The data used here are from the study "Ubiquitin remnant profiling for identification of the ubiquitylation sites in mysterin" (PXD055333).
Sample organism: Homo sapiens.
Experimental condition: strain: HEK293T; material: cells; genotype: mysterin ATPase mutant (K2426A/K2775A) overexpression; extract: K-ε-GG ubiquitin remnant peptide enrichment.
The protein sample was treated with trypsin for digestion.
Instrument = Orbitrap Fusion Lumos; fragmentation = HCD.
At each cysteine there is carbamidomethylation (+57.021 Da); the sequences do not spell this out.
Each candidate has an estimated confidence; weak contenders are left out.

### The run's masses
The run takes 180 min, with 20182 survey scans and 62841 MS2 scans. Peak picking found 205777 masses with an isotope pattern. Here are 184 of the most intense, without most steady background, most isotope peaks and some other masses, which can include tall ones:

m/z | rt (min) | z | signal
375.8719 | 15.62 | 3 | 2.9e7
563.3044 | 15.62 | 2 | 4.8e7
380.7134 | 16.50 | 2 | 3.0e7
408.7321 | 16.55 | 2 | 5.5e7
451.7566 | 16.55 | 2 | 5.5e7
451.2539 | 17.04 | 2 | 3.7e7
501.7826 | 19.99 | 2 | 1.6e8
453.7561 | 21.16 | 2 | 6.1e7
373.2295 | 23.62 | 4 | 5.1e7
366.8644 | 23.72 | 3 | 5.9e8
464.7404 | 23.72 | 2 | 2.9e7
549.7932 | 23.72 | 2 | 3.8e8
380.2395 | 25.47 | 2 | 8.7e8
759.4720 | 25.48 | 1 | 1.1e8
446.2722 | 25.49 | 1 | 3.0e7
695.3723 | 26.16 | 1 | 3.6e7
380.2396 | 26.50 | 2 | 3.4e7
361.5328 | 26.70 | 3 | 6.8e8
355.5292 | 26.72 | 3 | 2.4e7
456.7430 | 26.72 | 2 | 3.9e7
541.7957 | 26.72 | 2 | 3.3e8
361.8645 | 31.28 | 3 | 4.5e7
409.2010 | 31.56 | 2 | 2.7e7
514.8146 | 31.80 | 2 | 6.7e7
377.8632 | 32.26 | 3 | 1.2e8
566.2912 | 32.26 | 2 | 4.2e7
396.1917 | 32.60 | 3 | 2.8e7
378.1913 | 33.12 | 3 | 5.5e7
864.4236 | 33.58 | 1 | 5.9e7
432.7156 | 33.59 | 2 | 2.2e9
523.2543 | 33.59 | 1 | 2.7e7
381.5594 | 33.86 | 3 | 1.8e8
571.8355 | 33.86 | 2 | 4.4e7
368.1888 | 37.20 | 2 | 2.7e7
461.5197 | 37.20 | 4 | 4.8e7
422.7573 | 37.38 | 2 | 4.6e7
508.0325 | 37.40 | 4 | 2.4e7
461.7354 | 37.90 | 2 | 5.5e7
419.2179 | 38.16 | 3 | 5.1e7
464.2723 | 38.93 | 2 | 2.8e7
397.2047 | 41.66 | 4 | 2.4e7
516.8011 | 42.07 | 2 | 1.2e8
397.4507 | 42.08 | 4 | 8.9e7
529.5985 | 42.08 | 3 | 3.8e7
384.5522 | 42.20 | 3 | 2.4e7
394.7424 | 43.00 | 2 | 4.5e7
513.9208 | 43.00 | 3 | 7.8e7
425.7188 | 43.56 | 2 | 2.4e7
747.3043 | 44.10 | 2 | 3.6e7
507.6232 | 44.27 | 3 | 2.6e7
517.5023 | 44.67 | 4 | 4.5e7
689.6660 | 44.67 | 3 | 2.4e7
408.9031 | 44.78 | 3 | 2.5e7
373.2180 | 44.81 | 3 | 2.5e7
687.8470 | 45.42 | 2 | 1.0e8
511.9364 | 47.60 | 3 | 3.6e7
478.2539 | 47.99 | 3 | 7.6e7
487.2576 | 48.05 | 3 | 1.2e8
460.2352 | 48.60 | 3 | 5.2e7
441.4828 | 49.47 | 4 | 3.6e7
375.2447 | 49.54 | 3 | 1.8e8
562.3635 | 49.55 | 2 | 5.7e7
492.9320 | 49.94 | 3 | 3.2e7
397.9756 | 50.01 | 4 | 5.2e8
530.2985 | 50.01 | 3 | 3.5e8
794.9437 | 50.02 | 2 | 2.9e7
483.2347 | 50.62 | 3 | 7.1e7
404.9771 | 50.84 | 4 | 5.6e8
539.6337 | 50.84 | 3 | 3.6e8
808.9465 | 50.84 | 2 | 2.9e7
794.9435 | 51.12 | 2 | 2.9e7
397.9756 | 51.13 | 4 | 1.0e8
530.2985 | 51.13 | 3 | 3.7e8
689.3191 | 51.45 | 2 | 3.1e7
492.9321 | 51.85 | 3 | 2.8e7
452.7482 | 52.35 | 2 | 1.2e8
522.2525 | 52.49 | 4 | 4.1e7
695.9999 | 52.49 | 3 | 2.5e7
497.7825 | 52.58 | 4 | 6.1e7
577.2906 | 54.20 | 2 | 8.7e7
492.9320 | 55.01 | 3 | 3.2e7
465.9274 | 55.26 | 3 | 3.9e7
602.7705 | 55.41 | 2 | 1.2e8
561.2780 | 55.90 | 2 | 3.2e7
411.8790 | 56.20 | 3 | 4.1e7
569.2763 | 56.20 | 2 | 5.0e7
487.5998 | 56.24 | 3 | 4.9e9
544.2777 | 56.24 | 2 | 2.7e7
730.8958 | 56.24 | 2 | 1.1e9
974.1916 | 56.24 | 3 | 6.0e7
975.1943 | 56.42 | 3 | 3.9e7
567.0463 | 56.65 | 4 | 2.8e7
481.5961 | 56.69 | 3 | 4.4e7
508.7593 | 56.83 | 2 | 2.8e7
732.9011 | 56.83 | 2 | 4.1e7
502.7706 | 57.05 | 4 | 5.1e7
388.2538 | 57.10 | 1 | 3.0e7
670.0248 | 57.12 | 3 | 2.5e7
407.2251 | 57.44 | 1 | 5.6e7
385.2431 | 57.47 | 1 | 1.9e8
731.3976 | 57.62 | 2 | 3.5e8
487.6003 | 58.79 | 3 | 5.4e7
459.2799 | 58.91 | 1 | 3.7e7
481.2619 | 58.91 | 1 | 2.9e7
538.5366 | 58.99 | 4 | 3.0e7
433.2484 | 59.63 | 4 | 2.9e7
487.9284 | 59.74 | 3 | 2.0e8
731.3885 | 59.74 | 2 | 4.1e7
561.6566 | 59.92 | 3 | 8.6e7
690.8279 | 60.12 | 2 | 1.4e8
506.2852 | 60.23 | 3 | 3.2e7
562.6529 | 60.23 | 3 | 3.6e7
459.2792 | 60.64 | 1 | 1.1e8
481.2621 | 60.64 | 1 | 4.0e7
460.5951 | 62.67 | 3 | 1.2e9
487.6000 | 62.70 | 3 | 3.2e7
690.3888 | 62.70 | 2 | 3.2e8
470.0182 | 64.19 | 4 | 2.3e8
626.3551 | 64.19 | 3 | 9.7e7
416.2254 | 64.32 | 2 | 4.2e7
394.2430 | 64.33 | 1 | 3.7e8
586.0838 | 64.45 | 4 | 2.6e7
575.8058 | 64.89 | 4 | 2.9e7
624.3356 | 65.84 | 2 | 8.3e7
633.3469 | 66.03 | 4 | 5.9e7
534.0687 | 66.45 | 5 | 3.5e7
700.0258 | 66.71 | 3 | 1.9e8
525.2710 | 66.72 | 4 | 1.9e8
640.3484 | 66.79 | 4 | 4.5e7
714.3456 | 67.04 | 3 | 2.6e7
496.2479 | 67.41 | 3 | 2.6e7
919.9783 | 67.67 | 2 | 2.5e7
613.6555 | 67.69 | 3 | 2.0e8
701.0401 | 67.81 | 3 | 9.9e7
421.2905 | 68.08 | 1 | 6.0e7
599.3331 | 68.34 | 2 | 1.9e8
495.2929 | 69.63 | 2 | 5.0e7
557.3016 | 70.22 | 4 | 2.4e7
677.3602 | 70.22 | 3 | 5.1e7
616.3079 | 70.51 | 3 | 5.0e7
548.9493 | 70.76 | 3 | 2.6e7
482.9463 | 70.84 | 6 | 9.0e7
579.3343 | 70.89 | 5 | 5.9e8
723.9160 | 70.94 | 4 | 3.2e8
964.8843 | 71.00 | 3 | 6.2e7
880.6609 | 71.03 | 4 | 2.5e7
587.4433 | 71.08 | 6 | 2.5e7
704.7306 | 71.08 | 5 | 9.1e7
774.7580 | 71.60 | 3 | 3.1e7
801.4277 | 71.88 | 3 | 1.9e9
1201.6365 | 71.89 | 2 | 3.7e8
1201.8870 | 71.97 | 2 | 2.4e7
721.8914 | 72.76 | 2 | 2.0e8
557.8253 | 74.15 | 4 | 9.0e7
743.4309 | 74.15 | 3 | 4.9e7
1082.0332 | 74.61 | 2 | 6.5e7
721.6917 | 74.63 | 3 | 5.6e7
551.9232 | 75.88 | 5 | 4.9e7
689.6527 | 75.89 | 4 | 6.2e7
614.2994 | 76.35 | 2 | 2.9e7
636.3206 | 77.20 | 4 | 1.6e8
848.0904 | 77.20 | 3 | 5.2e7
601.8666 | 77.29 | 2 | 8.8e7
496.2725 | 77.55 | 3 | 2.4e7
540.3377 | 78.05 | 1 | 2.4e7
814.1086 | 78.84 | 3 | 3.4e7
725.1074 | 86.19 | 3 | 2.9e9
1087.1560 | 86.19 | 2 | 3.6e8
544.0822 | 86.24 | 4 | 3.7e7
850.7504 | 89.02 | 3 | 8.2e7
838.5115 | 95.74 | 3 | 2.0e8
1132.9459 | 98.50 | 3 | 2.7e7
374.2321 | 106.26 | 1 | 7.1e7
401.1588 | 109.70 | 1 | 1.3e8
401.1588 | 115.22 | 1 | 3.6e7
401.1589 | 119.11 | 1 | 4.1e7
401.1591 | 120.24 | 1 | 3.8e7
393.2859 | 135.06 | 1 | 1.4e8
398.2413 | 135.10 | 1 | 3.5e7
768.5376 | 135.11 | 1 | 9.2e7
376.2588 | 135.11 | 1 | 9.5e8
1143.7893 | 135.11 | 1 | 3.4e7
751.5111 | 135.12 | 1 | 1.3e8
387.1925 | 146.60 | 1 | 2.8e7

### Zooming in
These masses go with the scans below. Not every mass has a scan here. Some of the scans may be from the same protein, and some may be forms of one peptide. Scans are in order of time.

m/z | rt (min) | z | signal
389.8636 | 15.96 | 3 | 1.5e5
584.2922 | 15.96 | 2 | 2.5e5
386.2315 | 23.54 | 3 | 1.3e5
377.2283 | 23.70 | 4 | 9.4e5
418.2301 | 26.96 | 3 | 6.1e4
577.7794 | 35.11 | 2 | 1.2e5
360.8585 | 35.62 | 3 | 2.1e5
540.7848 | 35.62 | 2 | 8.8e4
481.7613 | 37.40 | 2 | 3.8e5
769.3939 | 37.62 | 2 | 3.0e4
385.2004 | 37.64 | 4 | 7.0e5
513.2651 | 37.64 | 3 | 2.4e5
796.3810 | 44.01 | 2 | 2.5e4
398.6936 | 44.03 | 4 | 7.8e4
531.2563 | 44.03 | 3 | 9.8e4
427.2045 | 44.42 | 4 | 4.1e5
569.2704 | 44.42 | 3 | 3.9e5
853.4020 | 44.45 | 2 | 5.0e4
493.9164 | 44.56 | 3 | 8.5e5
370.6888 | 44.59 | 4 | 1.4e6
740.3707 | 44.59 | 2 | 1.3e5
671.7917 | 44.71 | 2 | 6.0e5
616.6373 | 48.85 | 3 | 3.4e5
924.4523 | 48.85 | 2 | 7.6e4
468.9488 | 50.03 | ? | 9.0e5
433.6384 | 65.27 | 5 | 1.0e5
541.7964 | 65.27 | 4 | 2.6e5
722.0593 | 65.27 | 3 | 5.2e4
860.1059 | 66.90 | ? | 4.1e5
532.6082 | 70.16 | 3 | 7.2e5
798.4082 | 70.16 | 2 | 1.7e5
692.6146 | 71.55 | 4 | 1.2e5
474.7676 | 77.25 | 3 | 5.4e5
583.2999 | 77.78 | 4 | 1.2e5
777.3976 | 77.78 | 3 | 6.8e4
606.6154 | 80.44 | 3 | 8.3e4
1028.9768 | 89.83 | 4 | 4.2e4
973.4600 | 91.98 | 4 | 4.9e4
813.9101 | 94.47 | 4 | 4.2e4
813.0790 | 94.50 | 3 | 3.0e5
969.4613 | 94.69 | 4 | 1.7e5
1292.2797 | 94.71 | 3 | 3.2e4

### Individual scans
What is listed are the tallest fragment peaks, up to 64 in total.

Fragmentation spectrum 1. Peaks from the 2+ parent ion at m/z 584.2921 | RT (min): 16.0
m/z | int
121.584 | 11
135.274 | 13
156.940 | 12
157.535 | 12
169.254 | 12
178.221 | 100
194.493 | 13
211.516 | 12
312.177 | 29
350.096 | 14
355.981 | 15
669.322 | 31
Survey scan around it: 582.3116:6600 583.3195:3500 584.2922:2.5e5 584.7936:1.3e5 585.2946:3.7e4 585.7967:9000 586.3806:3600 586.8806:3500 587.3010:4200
Fragment matches: 312.177 is y2 +HR, 669.322 is y5 +GYH
Match: AGQK[+114.0429]GYHHR, probability 0.90
Source protein: Large ribosomal subunit protein uL3 (RPL3, P39023) (or a close relative)

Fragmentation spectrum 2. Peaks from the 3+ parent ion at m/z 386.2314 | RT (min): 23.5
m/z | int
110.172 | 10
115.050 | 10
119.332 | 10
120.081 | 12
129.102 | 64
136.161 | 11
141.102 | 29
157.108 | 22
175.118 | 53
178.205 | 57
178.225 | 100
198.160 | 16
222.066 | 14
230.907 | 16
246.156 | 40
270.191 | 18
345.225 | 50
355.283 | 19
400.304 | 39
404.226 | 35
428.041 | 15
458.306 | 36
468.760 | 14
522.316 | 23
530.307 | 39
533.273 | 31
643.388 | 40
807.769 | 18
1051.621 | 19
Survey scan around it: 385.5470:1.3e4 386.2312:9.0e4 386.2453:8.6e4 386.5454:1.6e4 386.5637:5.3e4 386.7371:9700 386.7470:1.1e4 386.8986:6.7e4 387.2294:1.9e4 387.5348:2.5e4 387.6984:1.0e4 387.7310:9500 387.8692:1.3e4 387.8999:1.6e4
Fragment matches: 175.118 is y1 +R, 246.156 is y2 +A, 345.225 is y3 +V, 458.306 is y4 +L, 157.108 is y1-H2O
Match: KK[+114.0429]QEALVAR, probability 0.80; else K[+114.0429]KQEALVAR, probability 0.10; else something else, probability 0.10
These differ only in where the modification sits.
Source protein: Spectrin alpha chain, non-erythrocytic 1 (SPTAN1, Q13813)

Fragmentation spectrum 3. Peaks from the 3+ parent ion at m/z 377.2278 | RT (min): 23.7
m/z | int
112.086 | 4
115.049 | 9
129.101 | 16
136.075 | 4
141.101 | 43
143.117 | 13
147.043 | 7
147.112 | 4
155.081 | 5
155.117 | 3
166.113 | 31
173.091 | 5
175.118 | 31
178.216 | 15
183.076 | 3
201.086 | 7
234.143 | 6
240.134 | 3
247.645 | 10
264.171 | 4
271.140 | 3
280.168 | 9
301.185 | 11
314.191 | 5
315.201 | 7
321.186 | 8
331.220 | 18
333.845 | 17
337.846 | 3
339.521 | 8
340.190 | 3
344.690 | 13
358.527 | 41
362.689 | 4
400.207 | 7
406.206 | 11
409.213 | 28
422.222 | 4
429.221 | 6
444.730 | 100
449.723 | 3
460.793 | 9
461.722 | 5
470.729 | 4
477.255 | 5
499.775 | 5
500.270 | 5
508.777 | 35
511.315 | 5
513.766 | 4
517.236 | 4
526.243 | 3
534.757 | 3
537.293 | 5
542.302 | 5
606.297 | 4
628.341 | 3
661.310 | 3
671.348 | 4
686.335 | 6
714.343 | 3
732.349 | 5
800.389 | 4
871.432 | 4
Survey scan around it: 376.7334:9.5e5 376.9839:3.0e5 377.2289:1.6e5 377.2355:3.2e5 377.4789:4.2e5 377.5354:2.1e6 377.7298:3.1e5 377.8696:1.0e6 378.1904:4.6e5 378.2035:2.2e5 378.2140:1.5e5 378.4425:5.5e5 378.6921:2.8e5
Fragment matches: -
Match: no reliable match

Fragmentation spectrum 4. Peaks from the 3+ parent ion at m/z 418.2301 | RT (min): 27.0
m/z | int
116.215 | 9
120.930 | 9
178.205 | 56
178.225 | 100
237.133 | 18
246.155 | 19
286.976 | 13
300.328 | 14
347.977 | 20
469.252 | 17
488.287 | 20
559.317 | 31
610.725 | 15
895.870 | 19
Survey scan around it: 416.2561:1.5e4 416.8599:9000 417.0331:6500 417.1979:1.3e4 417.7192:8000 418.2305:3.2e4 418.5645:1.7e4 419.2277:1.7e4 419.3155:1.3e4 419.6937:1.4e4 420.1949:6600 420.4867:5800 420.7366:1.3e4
Fragment matches: 246.155 is y2 +AR, 488.287 is y4 +IE, 559.317 is y5 +A, 237.133 is b2 +HV
Match: HVQSK[+114.0429]AIEAR, probability 0.90
Source protein: Spectrin alpha chain, non-erythrocytic 1 (SPTAN1, Q13813)

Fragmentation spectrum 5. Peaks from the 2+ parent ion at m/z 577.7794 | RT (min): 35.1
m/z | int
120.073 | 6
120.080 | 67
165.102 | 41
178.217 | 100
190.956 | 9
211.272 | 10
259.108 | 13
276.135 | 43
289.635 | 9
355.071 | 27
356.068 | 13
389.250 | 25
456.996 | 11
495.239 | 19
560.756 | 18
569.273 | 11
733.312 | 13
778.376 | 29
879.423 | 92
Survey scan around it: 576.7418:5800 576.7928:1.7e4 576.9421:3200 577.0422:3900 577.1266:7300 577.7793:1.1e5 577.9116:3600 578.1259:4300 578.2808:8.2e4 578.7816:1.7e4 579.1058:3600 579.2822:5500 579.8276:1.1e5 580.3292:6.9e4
Fragment matches: 389.250 is y2 +K[+114.0429]K, 778.376 is y5 +MEE, 879.423 is y6 +T, 276.135 is b2 +FQ, 495.239 is y7-H2O^2, 259.108 is b2-NH3, 569.273 is precursor-NH3^2, 120.080 is F immonium
Match: FQTMEEK[+114.0429]K, probability 0.70; else FQTMEEKK[+114.0429], probability 0.20
These differ only in where the modification sits.
Source protein: Large ribosomal subunit protein uL3 (RPL3, P39023)

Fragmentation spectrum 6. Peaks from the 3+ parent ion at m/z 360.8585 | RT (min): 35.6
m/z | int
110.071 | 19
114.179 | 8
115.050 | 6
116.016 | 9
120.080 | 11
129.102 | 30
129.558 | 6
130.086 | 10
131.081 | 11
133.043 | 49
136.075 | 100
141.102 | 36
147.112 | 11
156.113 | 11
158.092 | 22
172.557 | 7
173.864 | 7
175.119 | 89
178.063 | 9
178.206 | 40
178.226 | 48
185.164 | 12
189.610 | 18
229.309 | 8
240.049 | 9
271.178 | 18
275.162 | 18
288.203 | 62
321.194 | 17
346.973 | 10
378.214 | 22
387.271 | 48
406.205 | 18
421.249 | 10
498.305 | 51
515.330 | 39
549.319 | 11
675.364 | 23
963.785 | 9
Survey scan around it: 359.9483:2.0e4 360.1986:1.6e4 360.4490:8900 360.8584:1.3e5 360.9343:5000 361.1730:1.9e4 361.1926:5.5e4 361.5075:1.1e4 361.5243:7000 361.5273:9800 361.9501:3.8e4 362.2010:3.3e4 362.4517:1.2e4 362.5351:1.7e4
Fragment matches: 175.119 is y1 +R, 288.203 is y2 +I, 387.271 is y3 +V, 515.330 is y4 +Q, 675.364 is y5 +C, 406.205 is b2 +K[+114.0429]Y, 158.092 is y1-NH3, 271.178 is y2-NH3, 498.305 is y4-NH3, 378.214 is a2, 133.043 is C(cam) immonium, 136.075 is Y immonium
Match: K[+114.0429]YCQVIR, probability 0.99
Source protein: Large ribosomal subunit protein uL3 (RPL3, P39023)

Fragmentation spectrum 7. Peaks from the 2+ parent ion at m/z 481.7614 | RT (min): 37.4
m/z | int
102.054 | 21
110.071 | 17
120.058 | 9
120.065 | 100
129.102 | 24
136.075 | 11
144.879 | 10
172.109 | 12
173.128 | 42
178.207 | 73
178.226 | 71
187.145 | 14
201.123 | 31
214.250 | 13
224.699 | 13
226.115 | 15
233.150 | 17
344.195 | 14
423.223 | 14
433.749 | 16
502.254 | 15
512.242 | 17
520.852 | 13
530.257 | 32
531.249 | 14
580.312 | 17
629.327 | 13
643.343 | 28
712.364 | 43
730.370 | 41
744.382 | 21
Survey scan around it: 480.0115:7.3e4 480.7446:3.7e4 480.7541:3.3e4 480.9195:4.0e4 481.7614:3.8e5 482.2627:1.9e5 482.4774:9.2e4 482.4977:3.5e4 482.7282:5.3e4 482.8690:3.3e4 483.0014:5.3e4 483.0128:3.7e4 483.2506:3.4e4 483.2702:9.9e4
Fragment matches: 120.065 is y1 +T, 233.150 is y2 +L, 201.123 is b2 +VT, 629.327 is b5 +K[+114.0429]GE, 730.370 is b6 +T, 102.054 is y1-H2O, 502.254 is y5-H2O, 744.382 is y6-H2O, 423.223 is y7-H2O^2, 712.364 is b6-H2O, 173.128 is a2, 530.257 is TK[+114.0429]GE internal
Match: VTK[+114.0429]GETLT, probability 0.99
Source protein: Protein BRICK1 (BRK1, Q8WUW1)

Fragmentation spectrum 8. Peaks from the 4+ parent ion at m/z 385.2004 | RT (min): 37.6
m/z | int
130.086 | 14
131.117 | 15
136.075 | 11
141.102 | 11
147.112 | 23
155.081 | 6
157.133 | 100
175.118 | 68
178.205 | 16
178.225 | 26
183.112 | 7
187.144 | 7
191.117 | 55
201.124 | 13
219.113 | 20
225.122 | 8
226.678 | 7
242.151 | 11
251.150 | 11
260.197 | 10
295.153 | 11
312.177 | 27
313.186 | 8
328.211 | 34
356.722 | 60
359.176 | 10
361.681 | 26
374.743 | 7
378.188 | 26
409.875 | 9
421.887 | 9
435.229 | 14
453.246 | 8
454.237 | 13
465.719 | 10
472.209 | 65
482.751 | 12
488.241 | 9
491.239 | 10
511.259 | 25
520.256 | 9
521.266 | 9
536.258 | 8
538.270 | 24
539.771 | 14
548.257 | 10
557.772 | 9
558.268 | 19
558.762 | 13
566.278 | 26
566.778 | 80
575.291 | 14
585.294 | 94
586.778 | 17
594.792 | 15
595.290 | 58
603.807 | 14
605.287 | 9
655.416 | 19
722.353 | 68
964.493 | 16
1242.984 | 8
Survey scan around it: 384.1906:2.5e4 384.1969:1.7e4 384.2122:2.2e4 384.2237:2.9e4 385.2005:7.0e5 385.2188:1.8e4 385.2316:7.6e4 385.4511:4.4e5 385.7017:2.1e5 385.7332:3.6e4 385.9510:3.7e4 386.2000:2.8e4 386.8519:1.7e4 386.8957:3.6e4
Fragment matches: 175.118 is y1 +R, 312.177 is y2 +H, 472.209 is y3 +C, 585.294 is y4 +L, 722.353 is y5 +H, 361.681 is y5^2, 964.493 is y6 +K[+114.0429], 482.751 is y6^2, 539.771 is y7^2 +N, 219.113 is b2 +FA, 295.153 is y2-NH3, 595.290 is y8-NH3^2, 191.117 is a2, 242.151 is IQ internal, 251.150 is HL internal, 313.186 is AIQ internal
Match: FAIQNK[+114.0429]HLCHR, probability 0.99
Source protein: Cyclic AMP-dependent transcription factor ATF-3 (ATF3, P18847)

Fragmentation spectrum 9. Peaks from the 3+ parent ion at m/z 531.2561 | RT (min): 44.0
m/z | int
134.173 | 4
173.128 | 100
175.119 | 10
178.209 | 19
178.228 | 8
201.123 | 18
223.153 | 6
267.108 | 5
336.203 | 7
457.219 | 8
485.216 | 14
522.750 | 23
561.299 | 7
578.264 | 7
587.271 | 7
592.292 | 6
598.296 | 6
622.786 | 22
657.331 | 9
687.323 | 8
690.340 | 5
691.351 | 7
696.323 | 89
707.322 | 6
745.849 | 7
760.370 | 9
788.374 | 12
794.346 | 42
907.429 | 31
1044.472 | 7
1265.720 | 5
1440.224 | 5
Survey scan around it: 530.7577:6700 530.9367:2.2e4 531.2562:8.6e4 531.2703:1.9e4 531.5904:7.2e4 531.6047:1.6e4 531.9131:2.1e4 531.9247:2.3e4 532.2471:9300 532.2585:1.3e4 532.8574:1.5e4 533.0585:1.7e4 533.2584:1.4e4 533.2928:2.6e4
Fragment matches: 175.119 is y1 +R, 592.292 is y4 +ECK, 707.322 is y5 +D, 794.346 is y6 +S, 907.429 is y7 +I, 522.750 is y8^2 +H, 587.271 is y9^2 +E, 622.786 is y10^2 +A, 696.323 is y11^2 +F, 745.849 is y12^2 +V, 201.123 is b2 +TV, 578.264 is y9-H2O^2, 687.323 is y11-H2O^2, 173.128 is a2, 267.108 is EH internal, 485.216 is FAEH internal
Match: TVFAEHISDECKR, probability 0.99
Source protein: Large ribosomal subunit protein uL3 (RPL3, P39023)

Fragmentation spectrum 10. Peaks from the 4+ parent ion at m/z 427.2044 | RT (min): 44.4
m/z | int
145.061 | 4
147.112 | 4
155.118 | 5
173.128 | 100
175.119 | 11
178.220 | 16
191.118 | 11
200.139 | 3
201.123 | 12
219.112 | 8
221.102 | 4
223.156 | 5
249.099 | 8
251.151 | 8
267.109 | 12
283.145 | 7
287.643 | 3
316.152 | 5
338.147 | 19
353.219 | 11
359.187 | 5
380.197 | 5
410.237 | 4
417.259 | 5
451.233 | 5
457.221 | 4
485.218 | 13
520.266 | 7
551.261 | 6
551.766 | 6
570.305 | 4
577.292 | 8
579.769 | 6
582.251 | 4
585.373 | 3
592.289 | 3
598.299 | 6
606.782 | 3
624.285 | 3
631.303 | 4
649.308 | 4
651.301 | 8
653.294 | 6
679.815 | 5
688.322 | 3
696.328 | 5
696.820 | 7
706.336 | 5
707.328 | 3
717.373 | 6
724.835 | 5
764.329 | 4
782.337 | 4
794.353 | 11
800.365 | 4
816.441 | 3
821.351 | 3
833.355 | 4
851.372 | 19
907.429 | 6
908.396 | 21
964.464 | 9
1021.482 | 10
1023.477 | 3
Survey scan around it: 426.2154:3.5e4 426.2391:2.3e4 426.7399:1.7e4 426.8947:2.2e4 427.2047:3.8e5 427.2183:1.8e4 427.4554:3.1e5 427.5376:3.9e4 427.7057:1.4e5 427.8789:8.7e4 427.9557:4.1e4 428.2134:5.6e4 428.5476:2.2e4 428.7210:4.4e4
Compared with scan 9, the neutral mass is about 114.04 Da heavier. Shared peaks include scan 9's b2 and y1. Moved by the same mass, divided by the ion's charge: that scan's y4 to 706.336, y5 to 821.351, y6 to 908.396, y7 to 1021.482, y8^2 to 579.769.
Fragment matches: 175.119 is y1 +R, 417.259 is y2 +K[+114.0429], 577.292 is y3 +C, 706.336 is y4 +E, 821.351 is y5 +D, 908.396 is y6 +S, 1021.482 is y7 +I, 579.769 is y8^2 +H, 679.815 is y10^2 +AE, 201.123 is b2 +TV, 688.322 is y4-H2O, 173.128 is a2, 316.152 is ISD internal, 338.147 is AEH internal, 380.197 is EHI internal, 451.233 is AEHI internal, 485.218 is FAEH internal
Match: TVFAEHISDECK[+114.0429]R, probability 0.99
Source protein: Large ribosomal subunit protein uL3 (RPL3, P39023)

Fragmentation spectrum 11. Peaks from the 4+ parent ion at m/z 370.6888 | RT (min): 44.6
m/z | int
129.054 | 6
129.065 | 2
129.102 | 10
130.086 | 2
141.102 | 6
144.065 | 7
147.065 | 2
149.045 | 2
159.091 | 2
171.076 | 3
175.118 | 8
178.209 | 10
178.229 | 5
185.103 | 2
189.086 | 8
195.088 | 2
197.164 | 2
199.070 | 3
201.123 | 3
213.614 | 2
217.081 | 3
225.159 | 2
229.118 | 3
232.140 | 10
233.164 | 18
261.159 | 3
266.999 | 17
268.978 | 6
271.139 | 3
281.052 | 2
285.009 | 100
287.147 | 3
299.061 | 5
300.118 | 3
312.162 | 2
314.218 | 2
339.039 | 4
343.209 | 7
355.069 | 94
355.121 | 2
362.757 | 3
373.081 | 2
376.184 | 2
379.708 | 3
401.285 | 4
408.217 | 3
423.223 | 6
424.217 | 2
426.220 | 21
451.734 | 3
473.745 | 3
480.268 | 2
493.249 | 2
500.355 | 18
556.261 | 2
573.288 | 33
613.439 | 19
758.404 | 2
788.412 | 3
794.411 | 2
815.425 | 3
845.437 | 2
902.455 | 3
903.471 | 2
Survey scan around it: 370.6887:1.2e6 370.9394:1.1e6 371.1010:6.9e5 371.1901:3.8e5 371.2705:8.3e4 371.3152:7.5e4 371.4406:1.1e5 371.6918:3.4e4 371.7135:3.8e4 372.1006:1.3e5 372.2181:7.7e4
Fragment matches: 175.118 is y1 +R, 232.140 is y2 +G, 185.103 is y3^2 +H, 426.220 is y4 +G, 213.614 is y4^2, 573.288 is y5 +F, 287.147 is y5^2, 815.425 is y6 +K[+114.0429], 408.217 is y6^2, 902.455 is y7 +S, 451.734 is y7^2, 261.159 is b2 +FI, 376.184 is b3 +D, 556.261 is y5-NH3, 493.249 is y8-H2O^2, 233.164 is a2
Match: FIDTTSK[+114.0429]FGHGR, probability 0.99
Source protein: Large ribosomal subunit protein uL3 (RPL3, P39023) (or a close relative)

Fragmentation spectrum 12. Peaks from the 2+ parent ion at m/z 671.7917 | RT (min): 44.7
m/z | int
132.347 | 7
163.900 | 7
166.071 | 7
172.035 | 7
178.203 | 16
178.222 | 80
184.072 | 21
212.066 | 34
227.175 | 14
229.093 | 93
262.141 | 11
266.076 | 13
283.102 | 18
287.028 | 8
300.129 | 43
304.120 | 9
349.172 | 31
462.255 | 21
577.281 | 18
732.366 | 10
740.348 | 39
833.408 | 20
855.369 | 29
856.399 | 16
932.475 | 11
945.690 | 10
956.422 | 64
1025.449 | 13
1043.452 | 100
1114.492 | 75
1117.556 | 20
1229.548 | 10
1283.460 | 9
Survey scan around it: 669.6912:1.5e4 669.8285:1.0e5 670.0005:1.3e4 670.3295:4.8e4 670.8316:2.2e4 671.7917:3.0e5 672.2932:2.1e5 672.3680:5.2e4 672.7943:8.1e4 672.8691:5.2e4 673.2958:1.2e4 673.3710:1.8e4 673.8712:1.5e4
Fragment matches: 262.141 is y2 +DK, 349.172 is y3 +S, 462.255 is y4 +L, 577.281 is y5 +D, 740.348 is y6 +Y, 855.369 is y7 +D, 956.422 is y8 +T, 1043.452 is y9 +S, 1114.492 is y10 +A, 229.093 is b2 +NN, 300.129 is b3 +A, 1025.449 is y9-H2O, 212.066 is b2-NH3, 283.102 is b3-NH3
Match: NNASTDYDLSDK, probability 0.99
Source protein: Large ribosomal subunit protein uL3 (RPL3, P39023)

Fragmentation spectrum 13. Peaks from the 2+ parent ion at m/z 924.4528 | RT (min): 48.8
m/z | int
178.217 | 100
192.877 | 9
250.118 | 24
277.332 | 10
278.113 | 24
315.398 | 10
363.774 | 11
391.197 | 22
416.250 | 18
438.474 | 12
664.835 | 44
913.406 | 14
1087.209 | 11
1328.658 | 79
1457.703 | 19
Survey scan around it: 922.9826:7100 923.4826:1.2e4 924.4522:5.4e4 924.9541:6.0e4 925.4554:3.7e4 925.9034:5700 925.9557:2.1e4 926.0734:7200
Fragment matches: 416.250 is y4, 1328.658 is y11, 664.835 is y11^2, 1457.703 is y12 +E, 278.113 is b2 +NY, 391.197 is b3 +L, 250.118 is a2
Match: NYLEPGK[+114.0429]ECVQPATK, probability 0.90
Source protein: Sarcoplasmic/endoplasmic reticulum calcium ATPase 2 (ATP2A2, P16615)

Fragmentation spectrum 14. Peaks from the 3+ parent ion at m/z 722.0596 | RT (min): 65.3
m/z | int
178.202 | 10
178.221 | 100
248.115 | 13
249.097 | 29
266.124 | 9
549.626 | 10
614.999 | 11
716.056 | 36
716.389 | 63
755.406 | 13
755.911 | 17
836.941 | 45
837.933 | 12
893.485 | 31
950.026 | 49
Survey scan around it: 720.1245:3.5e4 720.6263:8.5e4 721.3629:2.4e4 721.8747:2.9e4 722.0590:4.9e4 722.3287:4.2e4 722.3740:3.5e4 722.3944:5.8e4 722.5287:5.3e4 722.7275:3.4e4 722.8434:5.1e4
Fragment matches: 755.406 is y12^2, 836.941 is y13^2 +Y, 893.485 is y14^2 +I, 950.026 is y15^2 +L, 266.124 is b2 +QH, 248.115 is b2-H2O, 249.097 is b2-NH3, 716.056 is precursor-H2O^3, 716.389 is precursor-NH3^3, 755.911 is y12^2 isotope
Match: QHLIYMLNLHRPTCIVR, probability 0.90
Source protein: Cyclic AMP-dependent transcription factor ATF-3 (ATF3, P18847)

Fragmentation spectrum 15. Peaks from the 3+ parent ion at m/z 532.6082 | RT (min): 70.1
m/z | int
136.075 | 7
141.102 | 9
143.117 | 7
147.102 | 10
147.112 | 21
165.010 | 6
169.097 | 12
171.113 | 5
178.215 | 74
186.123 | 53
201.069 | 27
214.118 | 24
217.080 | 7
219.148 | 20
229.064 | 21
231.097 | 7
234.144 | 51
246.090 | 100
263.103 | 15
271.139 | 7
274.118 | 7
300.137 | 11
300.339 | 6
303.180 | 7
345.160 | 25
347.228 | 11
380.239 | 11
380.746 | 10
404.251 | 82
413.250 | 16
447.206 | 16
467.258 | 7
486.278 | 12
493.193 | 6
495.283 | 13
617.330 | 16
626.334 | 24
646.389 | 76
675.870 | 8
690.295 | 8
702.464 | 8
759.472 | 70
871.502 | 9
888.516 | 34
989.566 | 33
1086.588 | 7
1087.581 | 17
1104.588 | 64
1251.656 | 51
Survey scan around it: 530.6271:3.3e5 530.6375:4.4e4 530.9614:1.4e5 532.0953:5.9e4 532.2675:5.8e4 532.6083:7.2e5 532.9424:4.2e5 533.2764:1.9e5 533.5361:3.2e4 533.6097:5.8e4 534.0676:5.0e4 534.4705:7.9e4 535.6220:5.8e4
Fragment matches: 147.112 is y1 +K, 234.144 is y2 +S, 347.228 is y3 +L, 404.251 is y4 +G, 646.389 is y5 +K[+114.0429], 759.472 is y6 +L, 380.239 is y6^2, 888.516 is y7 +E, 989.566 is y8 +T, 495.283 is y8^2, 1104.588 is y9 +D, 1251.656 is y10 +F, 626.334 is y10^2, 675.870 is y11^2 +V, 246.090 is b2 +MN, 345.160 is b3 +V, 486.278 is y8-H2O^2, 1086.588 is y9-H2O, 617.330 is y10-H2O^2, 229.064 is b2-NH3, 690.295 is b6-H2O, 143.117 is GL-CO internal, 171.113 is GL internal, 186.123 is NV-CO internal, 214.118 is NV internal, 217.080 is DT internal, 231.097 is TE internal, 263.103 is FD internal, 413.250 is LK[+114.0429]G internal, 493.193 is FDTE internal
Match: MNVFDTELK[+114.0429]GLSK, probability 0.99
Source protein: Sarcoplasmic/endoplasmic reticulum calcium ATPase 2 (ATP2A2, P16615)

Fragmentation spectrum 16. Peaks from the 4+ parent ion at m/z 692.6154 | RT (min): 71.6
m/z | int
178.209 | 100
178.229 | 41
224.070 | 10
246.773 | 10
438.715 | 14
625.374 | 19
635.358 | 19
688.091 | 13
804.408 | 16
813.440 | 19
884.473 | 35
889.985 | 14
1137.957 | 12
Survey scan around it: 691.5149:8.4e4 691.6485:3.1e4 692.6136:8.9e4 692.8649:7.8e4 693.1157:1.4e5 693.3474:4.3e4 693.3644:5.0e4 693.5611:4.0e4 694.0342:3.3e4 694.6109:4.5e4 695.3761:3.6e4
Fragment matches: 625.374 is y5, 813.440 is y7 +GM, 884.473 is y8 +A, 889.985 is y15^2, 438.715 is b8^2
Match: DDPSKPVHLTAFLGYK[+114.0429]AGMTHIVR, probability 0.55; else something else, probability 0.45
Source protein: Large ribosomal subunit protein uL3 (RPL3, P39023), if the peptide is right

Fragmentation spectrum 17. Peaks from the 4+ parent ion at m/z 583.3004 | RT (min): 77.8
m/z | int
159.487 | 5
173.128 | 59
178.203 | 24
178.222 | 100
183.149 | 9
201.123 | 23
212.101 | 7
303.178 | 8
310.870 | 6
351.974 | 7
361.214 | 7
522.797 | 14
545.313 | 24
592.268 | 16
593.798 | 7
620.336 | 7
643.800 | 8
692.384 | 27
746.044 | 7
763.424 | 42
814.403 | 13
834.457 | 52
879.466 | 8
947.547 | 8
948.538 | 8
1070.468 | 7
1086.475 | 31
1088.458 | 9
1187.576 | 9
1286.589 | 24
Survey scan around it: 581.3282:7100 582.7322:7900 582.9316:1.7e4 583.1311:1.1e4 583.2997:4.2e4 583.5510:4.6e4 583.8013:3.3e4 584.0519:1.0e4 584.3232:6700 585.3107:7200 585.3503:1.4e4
Fragment matches: 303.178 is y2 +QR, 545.313 is y3 +K[+114.0429], 692.384 is y4 +F, 763.424 is y5 +A, 834.457 is y6 +A, 947.547 is y7 +L, 522.797 is y8^2 +P, 201.123 is b2 +TV, 814.403 is b7, 1286.589 is b11, 643.800 is b11^2, 173.128 is a2
Match: TVLEHYALEDDPLAAFK[+114.0429]QR, probability 0.99
Source protein: Mitochondrial import inner membrane translocase subunit TIM50 (TIMM50, Q3ZCQ8)

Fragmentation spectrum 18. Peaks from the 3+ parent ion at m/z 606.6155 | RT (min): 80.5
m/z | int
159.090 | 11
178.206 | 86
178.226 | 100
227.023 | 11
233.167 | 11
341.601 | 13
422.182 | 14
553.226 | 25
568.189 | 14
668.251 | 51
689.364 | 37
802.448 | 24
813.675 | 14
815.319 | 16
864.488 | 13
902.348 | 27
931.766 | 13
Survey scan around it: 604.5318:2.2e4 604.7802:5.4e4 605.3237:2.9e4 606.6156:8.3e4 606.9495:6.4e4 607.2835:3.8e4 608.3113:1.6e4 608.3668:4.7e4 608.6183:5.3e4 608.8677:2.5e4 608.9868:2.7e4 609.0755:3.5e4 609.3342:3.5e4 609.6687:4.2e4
Fragment matches: 422.182 is y3 +SCR, 553.226 is y4 +M, 668.251 is y5 +D, 815.319 is y6 +F, 902.348 is y7 +S, 689.364 is b5, 802.448 is b6 +L
Match: K[+114.0429]IADFLNSFDMSCR, probability 0.99
Source protein: Protein BRICK1 (BRK1, Q8WUW1)

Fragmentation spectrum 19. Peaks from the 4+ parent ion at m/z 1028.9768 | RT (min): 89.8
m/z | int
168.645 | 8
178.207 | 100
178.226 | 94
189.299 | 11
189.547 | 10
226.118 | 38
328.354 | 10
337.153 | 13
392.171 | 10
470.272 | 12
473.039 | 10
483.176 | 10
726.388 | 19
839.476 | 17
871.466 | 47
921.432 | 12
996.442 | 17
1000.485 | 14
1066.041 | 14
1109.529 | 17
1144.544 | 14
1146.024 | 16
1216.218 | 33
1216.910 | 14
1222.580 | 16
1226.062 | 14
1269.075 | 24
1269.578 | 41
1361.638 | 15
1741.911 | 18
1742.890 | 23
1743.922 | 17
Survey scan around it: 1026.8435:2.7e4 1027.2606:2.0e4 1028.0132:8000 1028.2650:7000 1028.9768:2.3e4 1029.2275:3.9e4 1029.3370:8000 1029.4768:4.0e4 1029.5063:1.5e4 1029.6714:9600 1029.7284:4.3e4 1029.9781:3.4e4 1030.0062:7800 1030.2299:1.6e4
Fragment matches: -
Match: unidentified

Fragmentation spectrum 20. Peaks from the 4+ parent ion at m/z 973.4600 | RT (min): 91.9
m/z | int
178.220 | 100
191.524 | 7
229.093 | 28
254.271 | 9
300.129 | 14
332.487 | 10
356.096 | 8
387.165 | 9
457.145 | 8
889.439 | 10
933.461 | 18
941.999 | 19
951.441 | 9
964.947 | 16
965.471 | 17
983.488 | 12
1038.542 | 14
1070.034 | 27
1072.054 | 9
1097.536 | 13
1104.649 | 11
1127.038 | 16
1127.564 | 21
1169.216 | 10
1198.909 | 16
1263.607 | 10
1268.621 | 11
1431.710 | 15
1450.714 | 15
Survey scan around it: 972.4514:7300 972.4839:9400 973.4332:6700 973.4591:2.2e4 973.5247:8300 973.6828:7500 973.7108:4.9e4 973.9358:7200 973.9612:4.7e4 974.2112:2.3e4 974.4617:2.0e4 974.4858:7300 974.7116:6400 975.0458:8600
Fragment matches: 983.488 is y8, 1268.621 is y11 +GEV, 1431.710 is y12 +Y, 964.947 is y17^2, 1070.034 is y19^2 +PL, 1127.038 is y20^2 +N, 229.093 is b2 +NN, 300.129 is b3 +A, 387.165 is b4 +S, 965.471 is y8-H2O
Match: NNASTDYDLSDK[+114.0429]SINPLGGFVHYGEVTNDFVM[+15.9949]LK, probability 0.90
Source protein: Large ribosomal subunit protein uL3 (RPL3, P39023)

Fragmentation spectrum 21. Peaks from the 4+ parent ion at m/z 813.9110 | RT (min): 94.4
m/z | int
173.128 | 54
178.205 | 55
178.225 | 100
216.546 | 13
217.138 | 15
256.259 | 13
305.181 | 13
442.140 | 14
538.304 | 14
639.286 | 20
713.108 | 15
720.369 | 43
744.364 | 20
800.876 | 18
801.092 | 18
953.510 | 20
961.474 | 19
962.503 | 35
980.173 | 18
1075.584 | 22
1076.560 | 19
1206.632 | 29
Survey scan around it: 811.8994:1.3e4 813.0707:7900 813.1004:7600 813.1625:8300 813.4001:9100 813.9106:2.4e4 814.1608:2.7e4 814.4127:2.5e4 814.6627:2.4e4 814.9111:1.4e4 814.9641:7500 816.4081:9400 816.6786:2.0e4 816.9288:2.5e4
Fragment matches: 305.181 is y3 +GTK, 720.369 is y7, 962.503 is y8 +K[+114.0429], 1075.584 is y9 +L, 538.304 is y9^2, 1206.632 is y10 +M, 744.364 is y19^3, 173.128 is a2
Match: SINPLGGFVHYGEVTNDFVMLK[+114.0429]GCVVGTK, probability 0.90
Source protein: Large ribosomal subunit protein uL3 (RPL3, P39023)

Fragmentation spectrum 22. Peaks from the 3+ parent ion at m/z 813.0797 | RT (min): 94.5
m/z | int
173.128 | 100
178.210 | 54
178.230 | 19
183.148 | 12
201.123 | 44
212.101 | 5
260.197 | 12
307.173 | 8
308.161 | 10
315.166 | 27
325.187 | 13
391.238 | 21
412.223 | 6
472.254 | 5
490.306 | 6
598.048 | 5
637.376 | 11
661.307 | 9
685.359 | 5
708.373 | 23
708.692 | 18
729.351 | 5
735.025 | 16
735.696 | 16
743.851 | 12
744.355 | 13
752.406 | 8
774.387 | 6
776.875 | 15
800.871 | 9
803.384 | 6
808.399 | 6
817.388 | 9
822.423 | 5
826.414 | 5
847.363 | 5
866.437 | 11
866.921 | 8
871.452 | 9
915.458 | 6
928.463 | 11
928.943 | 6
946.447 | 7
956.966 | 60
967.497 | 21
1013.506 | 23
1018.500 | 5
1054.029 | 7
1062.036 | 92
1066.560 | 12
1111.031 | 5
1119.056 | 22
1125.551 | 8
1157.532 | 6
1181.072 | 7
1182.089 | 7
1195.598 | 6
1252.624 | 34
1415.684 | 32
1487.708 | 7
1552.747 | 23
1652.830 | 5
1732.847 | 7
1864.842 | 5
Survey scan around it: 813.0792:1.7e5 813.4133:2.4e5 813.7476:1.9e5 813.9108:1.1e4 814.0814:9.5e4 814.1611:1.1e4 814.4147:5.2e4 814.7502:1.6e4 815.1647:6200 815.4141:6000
Fragment matches: 260.197 is y2 +LK, 391.238 is y3 +M, 490.306 is y4 +V, 637.376 is y5 +F, 752.406 is y6 +D, 866.437 is y7 +N, 967.497 is y8 +T, 1066.560 is y9 +V, 1195.598 is y10 +E, 1252.624 is y11 +G, 1415.684 is y12 +Y, 1552.747 is y13 +H, 776.875 is y13^2, 826.414 is y14^2 +V, 928.463 is y16^2 +GF, 956.966 is y17^2 +G, 1013.506 is y18^2 +L, 1062.036 is y19^2 +P, 1119.056 is y20^2 +N, 201.123 is b2 +SI, 315.166 is b3 +N, 412.223 is b4 +P, 173.128 is a2, 212.101 is NP internal, 325.187 is INP internal, 472.254 is PLGGF internal
Match: SINPLGGFVHYGEVTNDFVMLK, probability 0.99
Source protein: Large ribosomal subunit protein uL3 (RPL3, P39023)

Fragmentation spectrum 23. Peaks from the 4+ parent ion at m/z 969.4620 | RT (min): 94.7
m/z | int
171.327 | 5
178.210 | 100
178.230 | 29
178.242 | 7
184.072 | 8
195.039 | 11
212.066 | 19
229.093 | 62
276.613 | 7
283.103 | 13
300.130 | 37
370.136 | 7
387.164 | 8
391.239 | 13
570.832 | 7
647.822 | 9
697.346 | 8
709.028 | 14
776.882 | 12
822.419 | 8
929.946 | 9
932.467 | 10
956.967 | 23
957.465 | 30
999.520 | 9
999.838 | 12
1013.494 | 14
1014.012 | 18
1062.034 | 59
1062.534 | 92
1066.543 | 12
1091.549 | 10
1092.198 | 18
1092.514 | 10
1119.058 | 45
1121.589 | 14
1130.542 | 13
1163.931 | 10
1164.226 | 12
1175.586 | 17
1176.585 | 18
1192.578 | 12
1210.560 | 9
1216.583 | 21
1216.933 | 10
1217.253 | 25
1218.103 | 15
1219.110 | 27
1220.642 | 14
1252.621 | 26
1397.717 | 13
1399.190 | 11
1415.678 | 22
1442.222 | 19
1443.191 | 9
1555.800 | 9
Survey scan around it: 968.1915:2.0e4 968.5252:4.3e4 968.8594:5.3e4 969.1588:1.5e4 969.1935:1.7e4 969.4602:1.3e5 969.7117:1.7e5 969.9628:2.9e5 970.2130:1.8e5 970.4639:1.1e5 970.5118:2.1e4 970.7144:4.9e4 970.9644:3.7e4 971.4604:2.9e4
Relative to scan 20, this peptide measures about 15.99 Da lighter. Recurring here: scan 20's b2, b3 and b4. Shifted by that mass, divided by the ion's charge: that scan's y11 to 1252.621, y17^2 to 956.967, y19^2 to 1062.034, y20^2 to 1119.058.
Fragment matches: 391.239 is y3 +MLK, 1066.543 is y9, 1252.621 is y11 +GE, 1415.678 is y12 +Y, 776.882 is y13^2 +H, 956.967 is y17^2, 1013.494 is y18^2 +L, 1062.034 is y19^2 +P, 1119.058 is y20^2 +N, 1175.586 is y21^2 +I, 1219.110 is y22^2 +S, 1397.717 is y24^2 +DK[+114.0429], 1091.549 is y28^3, 1192.578 is y31^3 +STD, 229.093 is b2 +NN, 300.130 is b3 +A, 387.164 is b4 +S, 212.066 is b2-NH3, 283.103 is b3-NH3, 370.136 is b4-NH3, 957.465 is y17^2 isotope, 1062.534 is y19^2 isotope
Match: NNASTDYDLSDK[+114.0429]SINPLGGFVHYGEVTNDFVMLK, probability 0.90
Source protein: Large ribosomal subunit protein uL3 (RPL3, P39023)

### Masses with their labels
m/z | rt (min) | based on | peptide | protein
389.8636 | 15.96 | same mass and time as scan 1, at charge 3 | AGQK[+114.0429]GYHHR | RPL3 (or a close relative)
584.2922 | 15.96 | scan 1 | AGQK[+114.0429]GYHHR | RPL3 (or a close relative)
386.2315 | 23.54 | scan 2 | KK[+114.0429]QEALVAR (site uncertain) | SPTAN1
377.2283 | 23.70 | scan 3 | no label | -
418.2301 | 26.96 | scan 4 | HVQSK[+114.0429]AIEAR | SPTAN1
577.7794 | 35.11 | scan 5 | FQTMEEK[+114.0429]K (site uncertain) | RPL3
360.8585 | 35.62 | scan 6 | K[+114.0429]YCQVIR | RPL3
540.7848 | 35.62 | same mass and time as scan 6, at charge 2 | K[+114.0429]YCQVIR | RPL3
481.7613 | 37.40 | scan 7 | VTK[+114.0429]GETLT | BRK1
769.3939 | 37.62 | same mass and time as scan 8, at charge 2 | FAIQNK[+114.0429]HLCHR | ATF3
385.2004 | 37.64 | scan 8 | FAIQNK[+114.0429]HLCHR | ATF3
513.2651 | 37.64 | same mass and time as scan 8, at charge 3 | FAIQNK[+114.0429]HLCHR | ATF3
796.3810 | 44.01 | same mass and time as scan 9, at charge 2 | TVFAEHISDECKR | RPL3
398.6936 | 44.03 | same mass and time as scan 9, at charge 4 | TVFAEHISDECKR | RPL3
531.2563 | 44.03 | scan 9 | TVFAEHISDECKR | RPL3
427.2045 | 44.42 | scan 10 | TVFAEHISDECK[+114.0429]R | RPL3
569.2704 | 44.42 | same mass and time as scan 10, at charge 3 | TVFAEHISDECK[+114.0429]R | RPL3
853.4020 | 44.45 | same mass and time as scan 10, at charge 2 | TVFAEHISDECK[+114.0429]R | RPL3
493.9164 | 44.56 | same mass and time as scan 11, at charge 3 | FIDTTSK[+114.0429]FGHGR | RPL3 (or a close relative)
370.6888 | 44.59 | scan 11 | FIDTTSK[+114.0429]FGHGR | RPL3 (or a close relative)
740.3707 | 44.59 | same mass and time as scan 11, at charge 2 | FIDTTSK[+114.0429]FGHGR | RPL3 (or a close relative)
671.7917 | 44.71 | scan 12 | NNASTDYDLSDK | RPL3
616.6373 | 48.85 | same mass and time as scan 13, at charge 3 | NYLEPGK[+114.0429]ECVQPATK | ATP2A2
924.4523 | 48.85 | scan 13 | NYLEPGK[+114.0429]ECVQPATK | ATP2A2
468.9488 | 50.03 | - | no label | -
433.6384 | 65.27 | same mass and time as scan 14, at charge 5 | QHLIYMLNLHRPTCIVR | ATF3
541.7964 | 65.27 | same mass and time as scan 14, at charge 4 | QHLIYMLNLHRPTCIVR | ATF3
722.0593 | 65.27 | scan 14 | QHLIYMLNLHRPTCIVR | ATF3
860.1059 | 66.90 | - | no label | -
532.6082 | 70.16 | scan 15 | MNVFDTELK[+114.0429]GLSK | ATP2A2
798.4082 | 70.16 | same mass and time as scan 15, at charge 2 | MNVFDTELK[+114.0429]GLSK | ATP2A2
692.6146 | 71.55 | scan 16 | DDPSKPVHLTAFLGYK[+114.0429]AGMTHIVR (uncertain) | RPL3, if the peptide is right
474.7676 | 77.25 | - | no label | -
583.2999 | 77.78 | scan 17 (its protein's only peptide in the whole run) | TVLEHYALEDDPLAAFK[+114.0429]QR | TIMM50 (rests on one peptide)
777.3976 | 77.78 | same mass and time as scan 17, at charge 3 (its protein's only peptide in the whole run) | TVLEHYALEDDPLAAFK[+114.0429]QR | TIMM50 (rests on one peptide)
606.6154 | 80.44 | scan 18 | K[+114.0429]IADFLNSFDMSCR | BRK1
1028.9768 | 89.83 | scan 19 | no label | -
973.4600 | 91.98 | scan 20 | NNASTDYDLSDK[+114.0429]SINPLGGFVHYGEVTNDFVM[+15.9949]LK | RPL3
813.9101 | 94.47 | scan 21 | SINPLGGFVHYGEVTNDFVMLK[+114.0429]GCVVGTK | RPL3
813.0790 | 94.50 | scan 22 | SINPLGGFVHYGEVTNDFVMLK | RPL3
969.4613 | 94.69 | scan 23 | NNASTDYDLSDK[+114.0429]SINPLGGFVHYGEVTNDFVMLK | RPL3
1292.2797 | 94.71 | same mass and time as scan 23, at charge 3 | NNASTDYDLSDK[+114.0429]SINPLGGFVHYGEVTNDFVMLK | RPL3

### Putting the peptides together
- Scans 1, 5, 6, 9, 10, 11, 12, 20, 21, 22 and 23: 9 peptides of Large ribosomal subunit protein uL3 (RPL3, P39023). These scans cover residues 104-116, 155-161, 269-277, 301-341 and 367-386 of its 403 residues. 2 of the peptides could also come from a close relative. Scan 16 may belong here too.
- Scans 2 and 4: 2 peptides of Spectrin alpha chain, non-erythrocytic 1 (SPTAN1, Q13813). These scans cover residues 757-765 and 2048-2057 of its 2472 residues.
- Scans 7 and 18: 2 peptides of Protein BRICK1 (BRK1, Q8WUW1). These scans cover residues 31-44 and 68-75 of its 75 residues.
- Scans 8 and 14: 2 peptides of Cyclic AMP-dependent transcription factor ATF-3 (ATF3, P18847). These scans cover residues 47-57 and 140-156 of its 181 residues.
- Scans 13 and 15: 2 peptides of Sarcoplasmic/endoplasmic reticulum calcium ATPase 2 (ATP2A2, P16615). These scans cover residues 452-464 and 989-1003 of its 1042 residues.